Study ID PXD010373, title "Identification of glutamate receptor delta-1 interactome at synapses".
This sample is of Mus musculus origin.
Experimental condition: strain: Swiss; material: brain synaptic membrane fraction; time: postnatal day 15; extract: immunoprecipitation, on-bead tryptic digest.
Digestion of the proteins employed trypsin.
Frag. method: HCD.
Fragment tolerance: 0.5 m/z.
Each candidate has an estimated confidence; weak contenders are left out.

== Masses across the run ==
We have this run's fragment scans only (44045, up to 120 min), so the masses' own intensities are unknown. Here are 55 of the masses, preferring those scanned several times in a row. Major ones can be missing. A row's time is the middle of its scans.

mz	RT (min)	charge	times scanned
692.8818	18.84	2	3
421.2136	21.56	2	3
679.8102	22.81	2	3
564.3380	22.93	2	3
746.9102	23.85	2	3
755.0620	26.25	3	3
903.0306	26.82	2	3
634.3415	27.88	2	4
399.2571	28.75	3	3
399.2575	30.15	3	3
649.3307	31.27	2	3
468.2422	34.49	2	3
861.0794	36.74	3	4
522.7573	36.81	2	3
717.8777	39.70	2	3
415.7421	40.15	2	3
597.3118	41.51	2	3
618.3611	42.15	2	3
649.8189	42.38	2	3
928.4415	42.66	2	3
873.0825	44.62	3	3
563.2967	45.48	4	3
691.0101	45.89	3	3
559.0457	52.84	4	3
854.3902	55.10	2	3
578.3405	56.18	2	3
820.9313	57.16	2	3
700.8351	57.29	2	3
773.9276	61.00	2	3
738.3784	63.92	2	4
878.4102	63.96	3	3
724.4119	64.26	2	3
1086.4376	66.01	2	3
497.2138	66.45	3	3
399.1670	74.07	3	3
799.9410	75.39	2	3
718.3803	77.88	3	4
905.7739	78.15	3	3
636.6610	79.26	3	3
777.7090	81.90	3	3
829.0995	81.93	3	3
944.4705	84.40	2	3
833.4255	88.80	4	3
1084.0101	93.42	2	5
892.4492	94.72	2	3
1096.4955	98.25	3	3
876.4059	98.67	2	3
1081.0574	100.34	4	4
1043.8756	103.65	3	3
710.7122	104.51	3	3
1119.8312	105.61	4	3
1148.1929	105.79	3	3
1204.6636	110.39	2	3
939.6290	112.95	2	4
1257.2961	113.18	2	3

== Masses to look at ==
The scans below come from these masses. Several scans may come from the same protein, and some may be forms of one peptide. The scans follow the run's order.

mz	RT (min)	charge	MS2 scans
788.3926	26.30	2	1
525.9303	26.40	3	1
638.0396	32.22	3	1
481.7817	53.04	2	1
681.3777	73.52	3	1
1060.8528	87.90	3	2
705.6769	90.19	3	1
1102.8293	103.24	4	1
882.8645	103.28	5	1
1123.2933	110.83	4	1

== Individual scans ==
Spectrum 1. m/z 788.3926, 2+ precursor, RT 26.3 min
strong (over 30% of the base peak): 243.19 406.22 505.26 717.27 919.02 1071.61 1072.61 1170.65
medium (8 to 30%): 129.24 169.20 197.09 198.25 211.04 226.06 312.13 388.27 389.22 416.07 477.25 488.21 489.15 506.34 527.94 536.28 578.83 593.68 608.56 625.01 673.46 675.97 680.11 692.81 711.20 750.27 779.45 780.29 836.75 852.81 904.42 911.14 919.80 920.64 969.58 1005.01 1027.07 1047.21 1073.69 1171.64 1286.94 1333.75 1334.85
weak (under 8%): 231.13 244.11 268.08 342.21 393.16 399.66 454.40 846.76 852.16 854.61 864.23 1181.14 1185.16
Peaks accounted for: y9 1071.61, y9²⁺ 536.28, y10 +V 1170.65, y11 +Y 1333.75, b2 +NK 243.19, b3 +Y 406.22, b4 +V 505.26, b3-H2O 388.27, b4-NH3 488.21, a4 477.25, precursor-H2O²⁺ 779.45, b4 isotope 506.34, y9 isotope 1072.61, y10 isotope 1171.64, y11 isotope 1334.85
Top candidate: NKYVPQQDALEDR - 99%

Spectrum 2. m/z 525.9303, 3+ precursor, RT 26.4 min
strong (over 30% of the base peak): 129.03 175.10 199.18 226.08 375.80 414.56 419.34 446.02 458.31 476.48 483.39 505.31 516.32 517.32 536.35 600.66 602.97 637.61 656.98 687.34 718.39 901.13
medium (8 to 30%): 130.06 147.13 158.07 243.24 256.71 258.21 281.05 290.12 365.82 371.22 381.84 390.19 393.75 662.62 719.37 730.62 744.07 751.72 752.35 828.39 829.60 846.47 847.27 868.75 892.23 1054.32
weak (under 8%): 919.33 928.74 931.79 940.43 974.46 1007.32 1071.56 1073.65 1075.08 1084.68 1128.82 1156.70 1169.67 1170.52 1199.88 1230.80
The same neutral mass as scan 1, at another charge and at about the same time. Recurring here: that scan's b2, b4, y9, y9²⁺ and y10.
Peaks accounted for: y1 +R 175.10, y2 +D 290.12, y3 +E 419.34, y6 +DAL 718.39, y7 +Q 846.47, y8 +Q 974.46, y9 +P 1071.56, y9²⁺ 536.35, y10 +V 1170.52, b2 +NK 243.24, b4 +YV 505.31, b6 +PQ 730.62, b6²⁺ 365.82, y1-NH3 158.07, y7-H2O 828.39, y6 isotope 719.37, y7 isotope 847.27
Top candidate: NKYVPQQDALEDR - 99%

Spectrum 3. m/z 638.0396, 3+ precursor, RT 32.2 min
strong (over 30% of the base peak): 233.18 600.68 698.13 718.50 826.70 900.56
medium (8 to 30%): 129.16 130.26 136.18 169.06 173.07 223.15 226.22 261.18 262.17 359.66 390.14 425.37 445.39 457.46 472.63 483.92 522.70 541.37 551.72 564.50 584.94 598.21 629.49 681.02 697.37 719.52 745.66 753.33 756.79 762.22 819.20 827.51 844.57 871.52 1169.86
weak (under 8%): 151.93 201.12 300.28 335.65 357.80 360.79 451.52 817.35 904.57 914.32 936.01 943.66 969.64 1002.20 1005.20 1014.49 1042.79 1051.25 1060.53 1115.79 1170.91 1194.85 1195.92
Peaks accounted for: y6 718.50, y6²⁺ 359.66, y8 +PK 943.66, y8²⁺ 472.63, y10²⁺ +PK 584.94, y12²⁺ +PK 697.37, y13²⁺ +E 762.22, y14²⁺ +E 826.70, y15³⁺ +F 600.68, b2 +LF 261.18, b3 +E 390.14, b8 969.64, b10 +PK 1194.85, a2 233.18, b10²⁺ or b5-H2O 598.21, y6 isotope 719.52, b10 isotope 1195.92
Top candidate: LFEEPKPKPKPVLFSR - 99%

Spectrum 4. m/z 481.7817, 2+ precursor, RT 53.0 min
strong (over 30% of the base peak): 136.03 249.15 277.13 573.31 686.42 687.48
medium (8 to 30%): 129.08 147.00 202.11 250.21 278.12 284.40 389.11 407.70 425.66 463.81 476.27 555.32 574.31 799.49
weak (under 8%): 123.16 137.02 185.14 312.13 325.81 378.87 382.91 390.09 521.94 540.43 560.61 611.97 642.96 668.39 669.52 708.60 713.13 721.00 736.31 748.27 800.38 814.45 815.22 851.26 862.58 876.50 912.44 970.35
Peaks accounted for: y1 +K 147.00, y3 +LE 389.11, y4 +S 476.27, y5 +P 573.31, y6 +L 686.42, y7 +L 799.49, b2 +YL 277.13, y1-H2O 129.08, y5-H2O 555.32, y6-H2O 668.39, a2 249.15
Top candidate: YLLPSLEK - 99%

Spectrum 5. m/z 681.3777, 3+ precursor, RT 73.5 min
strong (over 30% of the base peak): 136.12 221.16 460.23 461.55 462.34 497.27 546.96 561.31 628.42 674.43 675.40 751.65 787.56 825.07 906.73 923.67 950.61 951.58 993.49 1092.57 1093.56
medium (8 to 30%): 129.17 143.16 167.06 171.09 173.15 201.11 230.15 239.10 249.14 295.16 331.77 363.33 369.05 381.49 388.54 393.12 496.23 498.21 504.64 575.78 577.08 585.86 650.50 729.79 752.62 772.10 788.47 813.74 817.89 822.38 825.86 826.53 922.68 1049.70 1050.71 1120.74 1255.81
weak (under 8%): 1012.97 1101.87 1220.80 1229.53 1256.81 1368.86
Peaks accounted for: y3 +SEK 363.33, y4 +P 460.23, y5 +T 561.31, y6 +I 674.43, y7 +L 787.56, y8 +Y 950.61, y9 +V 1049.70, y10 +A 1120.74, b4 496.23, b4²⁺ 249.14, b8 922.68, b9 +A 993.49, b9²⁺ 497.27, b10 +V 1092.57, b10²⁺ 546.96, b11 +Y 1255.81, b11²⁺ 628.42, b12 +L 1368.86, a1 or y1-H2O 129.17, imm. Y 136.12, y7 isotope 788.47, y8 isotope 951.58, b10 isotope 1093.56, b11 isotope 1256.81
Top candidate: REPLPSLEAVYLITPSEK - 99%

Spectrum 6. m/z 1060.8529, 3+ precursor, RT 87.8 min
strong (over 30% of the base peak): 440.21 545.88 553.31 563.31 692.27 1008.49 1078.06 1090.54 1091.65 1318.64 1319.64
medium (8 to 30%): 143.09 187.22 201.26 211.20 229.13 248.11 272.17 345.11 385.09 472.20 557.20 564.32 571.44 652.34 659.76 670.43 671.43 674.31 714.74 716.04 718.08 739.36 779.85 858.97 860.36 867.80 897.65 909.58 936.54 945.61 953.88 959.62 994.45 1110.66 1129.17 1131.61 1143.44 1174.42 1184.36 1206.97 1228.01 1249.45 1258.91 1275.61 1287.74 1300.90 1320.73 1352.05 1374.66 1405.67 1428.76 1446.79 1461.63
Peaks accounted for: y2 +TK 248.11, y5 +PSM 563.31, y6 +E 692.27, y8 +ML 936.54, y10 +PG 1090.54, y10²⁺ 545.88, b2 +AA 143.09, b3 +E 272.17, b4 +L 385.09, b5 +S 472.20, b6 +V 571.44, b7 +V 670.43, b10 +STS 945.61, y6-H2O 674.31, y17-H2O²⁺ 959.62, b6-H2O 553.31, b7-H2O 652.34, b8-H2O 739.36, y5 isotope 564.32, y10 isotope 1091.65
Top candidate: AAELSVVSTSVISEQSEQPM[+15.9949]PGMLEPSMTK via the M+1 peak - 85%

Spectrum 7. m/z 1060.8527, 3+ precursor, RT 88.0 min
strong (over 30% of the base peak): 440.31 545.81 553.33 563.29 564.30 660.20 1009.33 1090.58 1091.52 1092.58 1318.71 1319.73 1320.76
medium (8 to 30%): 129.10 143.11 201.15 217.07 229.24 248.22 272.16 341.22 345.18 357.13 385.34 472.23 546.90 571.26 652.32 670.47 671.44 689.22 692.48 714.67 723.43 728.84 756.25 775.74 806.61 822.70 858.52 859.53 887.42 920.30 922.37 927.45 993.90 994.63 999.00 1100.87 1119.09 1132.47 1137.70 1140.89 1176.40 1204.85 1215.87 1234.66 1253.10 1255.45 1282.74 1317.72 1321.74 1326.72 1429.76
Peaks accounted for: y2 +TK 248.22, y5 +PSM 563.29, y6 +E 692.48, y10 1090.58, y10²⁺ 545.81, b2 +AA 143.11, b3 +E 272.16, b4 +L 385.34, b5 +S 472.23, b6 +V 571.26, b7 +V 670.47, b9 +ST 858.52, y1-H2O 129.10, y12-NH3 1317.72, b6-H2O 553.33, b7-H2O 652.32, b10-H2O 927.45, y5 isotope 564.30, y10 isotope 1091.52
Top candidate: AAELSVVSTSVISEQSEQPM[+15.9949]PGMLEPSMTK via the M+1 peak - 85%

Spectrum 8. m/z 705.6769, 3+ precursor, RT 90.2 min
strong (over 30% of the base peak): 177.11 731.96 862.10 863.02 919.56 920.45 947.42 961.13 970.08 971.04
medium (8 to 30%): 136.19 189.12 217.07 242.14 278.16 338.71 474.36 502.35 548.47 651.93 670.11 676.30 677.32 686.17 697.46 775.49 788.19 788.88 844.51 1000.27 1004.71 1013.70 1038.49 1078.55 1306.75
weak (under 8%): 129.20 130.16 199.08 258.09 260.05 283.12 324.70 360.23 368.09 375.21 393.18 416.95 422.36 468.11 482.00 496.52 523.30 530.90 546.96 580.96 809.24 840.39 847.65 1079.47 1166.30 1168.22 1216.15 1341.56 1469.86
Peaks accounted for: y2 +SA 177.11, y3 +T 278.16, y4 +D 393.18, y7 +RLF 809.24, b4 548.47, b5 +Q 676.30, b5²⁺ 338.71, b6 +V 775.49, b7²⁺ +G 416.95, b8 +D 947.42, b8²⁺ 474.36, b9 +M 1078.55, b11 +ID 1306.75, b12²⁺ +R 731.96, b13²⁺ +L 788.88, b14²⁺ +F 862.10, b15²⁺ +D 919.56, b16²⁺ +T 970.08, b17²⁺ +S 1013.70, y3-H2O 260.05, y4-H2O 375.21, b9-H2O²⁺ 530.90, b16-H2O²⁺ 961.13, b17-H2O²⁺ 1004.71, imm. Y 136.19, b5 isotope 677.32, b9 isotope 1079.47
Top candidate: YRVEQVGDMIDRLFDTSA - 99%

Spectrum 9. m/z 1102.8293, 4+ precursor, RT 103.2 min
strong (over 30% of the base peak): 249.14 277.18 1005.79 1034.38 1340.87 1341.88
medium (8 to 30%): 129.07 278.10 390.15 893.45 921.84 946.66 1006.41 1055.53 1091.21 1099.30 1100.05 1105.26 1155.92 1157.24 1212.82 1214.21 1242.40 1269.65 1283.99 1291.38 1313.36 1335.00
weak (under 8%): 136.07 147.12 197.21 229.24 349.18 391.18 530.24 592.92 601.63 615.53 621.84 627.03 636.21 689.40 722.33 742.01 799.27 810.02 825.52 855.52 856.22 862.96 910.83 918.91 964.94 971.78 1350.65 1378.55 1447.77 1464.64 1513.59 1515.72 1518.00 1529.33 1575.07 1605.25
Peaks accounted for: y1 +K 147.12, y3 +SD 349.18, y9 1055.53, y13²⁺ 742.01, y15²⁺ +LN 855.52, y20²⁺ 1091.21, y23²⁺ +DLE 1269.65, y24²⁺ +S 1313.36, y25³⁺ +H 921.84, b2 +YL 277.18, b3 +L 390.15, b13 1518.00, b27²⁺ 1513.59, y1-H2O 129.07, y28-H2O²⁺ 1529.33, a2 249.14, y21²⁺ or y31³⁺ 1155.92, b3 isotope 391.18
Top candidate: YLLPSLEKELFLAEHSDLEEGGLDLNVSLKPVSFYISDK - 90%

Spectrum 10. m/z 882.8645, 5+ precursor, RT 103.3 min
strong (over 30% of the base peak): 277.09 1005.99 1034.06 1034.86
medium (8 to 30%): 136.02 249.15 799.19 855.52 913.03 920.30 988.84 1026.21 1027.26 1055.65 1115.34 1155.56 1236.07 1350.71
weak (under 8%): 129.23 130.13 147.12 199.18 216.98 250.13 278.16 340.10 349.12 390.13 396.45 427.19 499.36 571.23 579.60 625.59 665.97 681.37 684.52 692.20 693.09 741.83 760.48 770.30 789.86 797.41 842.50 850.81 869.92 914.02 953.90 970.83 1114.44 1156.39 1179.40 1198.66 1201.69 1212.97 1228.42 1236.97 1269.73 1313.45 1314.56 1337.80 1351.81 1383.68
Peaks accounted for: y1 +K 147.12, y3 +SD 349.12, y12 1383.68, y13²⁺ +V 741.83, y14²⁺ +N 799.19, y15²⁺ +L 855.52, y16²⁺ +D 913.03, y21²⁺ 1155.56, y23²⁺ +DL 1269.73, b2 +YL 277.09, b3 +L 390.13, b19²⁺ 1114.44, b22²⁺ +EGG 1236.07, a2 249.15, y28³⁺ or y19²⁺ 1026.21, y9 or b9-H2O 1055.65, imm. Y 136.02
Top candidate: YLLPSLEKELFLAEHSDLEEGGLDLNVSLKPVSFYISDK via the M+2 peak - 98%

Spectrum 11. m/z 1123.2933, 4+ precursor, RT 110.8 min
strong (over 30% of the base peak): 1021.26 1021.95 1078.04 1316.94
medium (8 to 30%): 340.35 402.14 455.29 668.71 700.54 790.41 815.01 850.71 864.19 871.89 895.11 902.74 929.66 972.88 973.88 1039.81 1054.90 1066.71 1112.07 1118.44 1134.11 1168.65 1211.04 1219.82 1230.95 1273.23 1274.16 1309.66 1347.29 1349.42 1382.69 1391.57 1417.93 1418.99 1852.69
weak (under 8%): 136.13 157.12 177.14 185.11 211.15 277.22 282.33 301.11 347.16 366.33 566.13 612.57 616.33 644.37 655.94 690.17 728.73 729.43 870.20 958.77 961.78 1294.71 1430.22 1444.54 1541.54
Peaks accounted for: y8 790.41, y18²⁺ 1021.26, y19²⁺ +L 1078.04, y20²⁺ +L 1134.11, y22²⁺ +YD 1273.23, y23²⁺ +S 1316.94, y25²⁺ +AM 1417.93, b16²⁺ 864.19, b17²⁺ +M 929.66, b19²⁺ +SY 1054.90, b20²⁺ +D 1112.07, b21²⁺ +L 1168.65, y1-H2O 157.12, a2 177.14, b18²⁺ or y17²⁺ 972.88, imm. Y 136.13
Top candidate: GFDPSSPVLHELTFQAMSYDLLPIENDVYKYETSGIGEAR via the M+1 peak - 45%; GFDPSSPVLHELTFQAMSYDLLPIEN[+0.9840]DVYKYETSGIGEAR - 40%

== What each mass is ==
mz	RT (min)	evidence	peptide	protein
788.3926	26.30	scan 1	NKYVPQQDALEDR	Farp1
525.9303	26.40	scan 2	NKYVPQQDALEDR	Farp1
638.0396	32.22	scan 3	LFEEPKPKPKPVLFSR	Farp1
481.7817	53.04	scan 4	YLLPSLEK	Caap1
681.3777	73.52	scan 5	REPLPSLEAVYLITPSEK	Stxbp1
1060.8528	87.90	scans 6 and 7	AAELSVVSTSVISEQSEQPM[+15.9949]PGMLEPSMTK via the M+1 peak	Son
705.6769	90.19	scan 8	YRVEQVGDMIDRLFDTSA	Exoc7
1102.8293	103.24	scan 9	YLLPSLEKELFLAEHSDLEEGGLDLNVSLKPVSFYISDK	Caap1
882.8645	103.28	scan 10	YLLPSLEKELFLAEHSDLEEGGLDLNVSLKPVSFYISDK via the M+2 peak	Caap1
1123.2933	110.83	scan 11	GFDPSSPVLHELTFQAMSYDLLPIENDVYKYETSGIGEAR via the M+1 peak (modification uncertain)	Stxbp1

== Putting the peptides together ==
- Scans 1, 2 and 3: 2 peptides of FERM, ARHGEF and pleckstrin domain-containing protein 1 (Farp1, F8VPU2). These scans cover residues 183-195 and 318-333 of its 1048 residues.
- Scans 4, 9 and 10: 2 peptides of Caspase activity and apoptosis inhibitor 1 (Caap1, Q8VDY9). These scans cover residues 85-123 of its 356 residues.
- Scans 5 and 11: 2 peptides of Syntaxin-binding protein 1 (Stxbp1, O08599). These scans cover residues 65-82 and 236-275 of its 594 residues.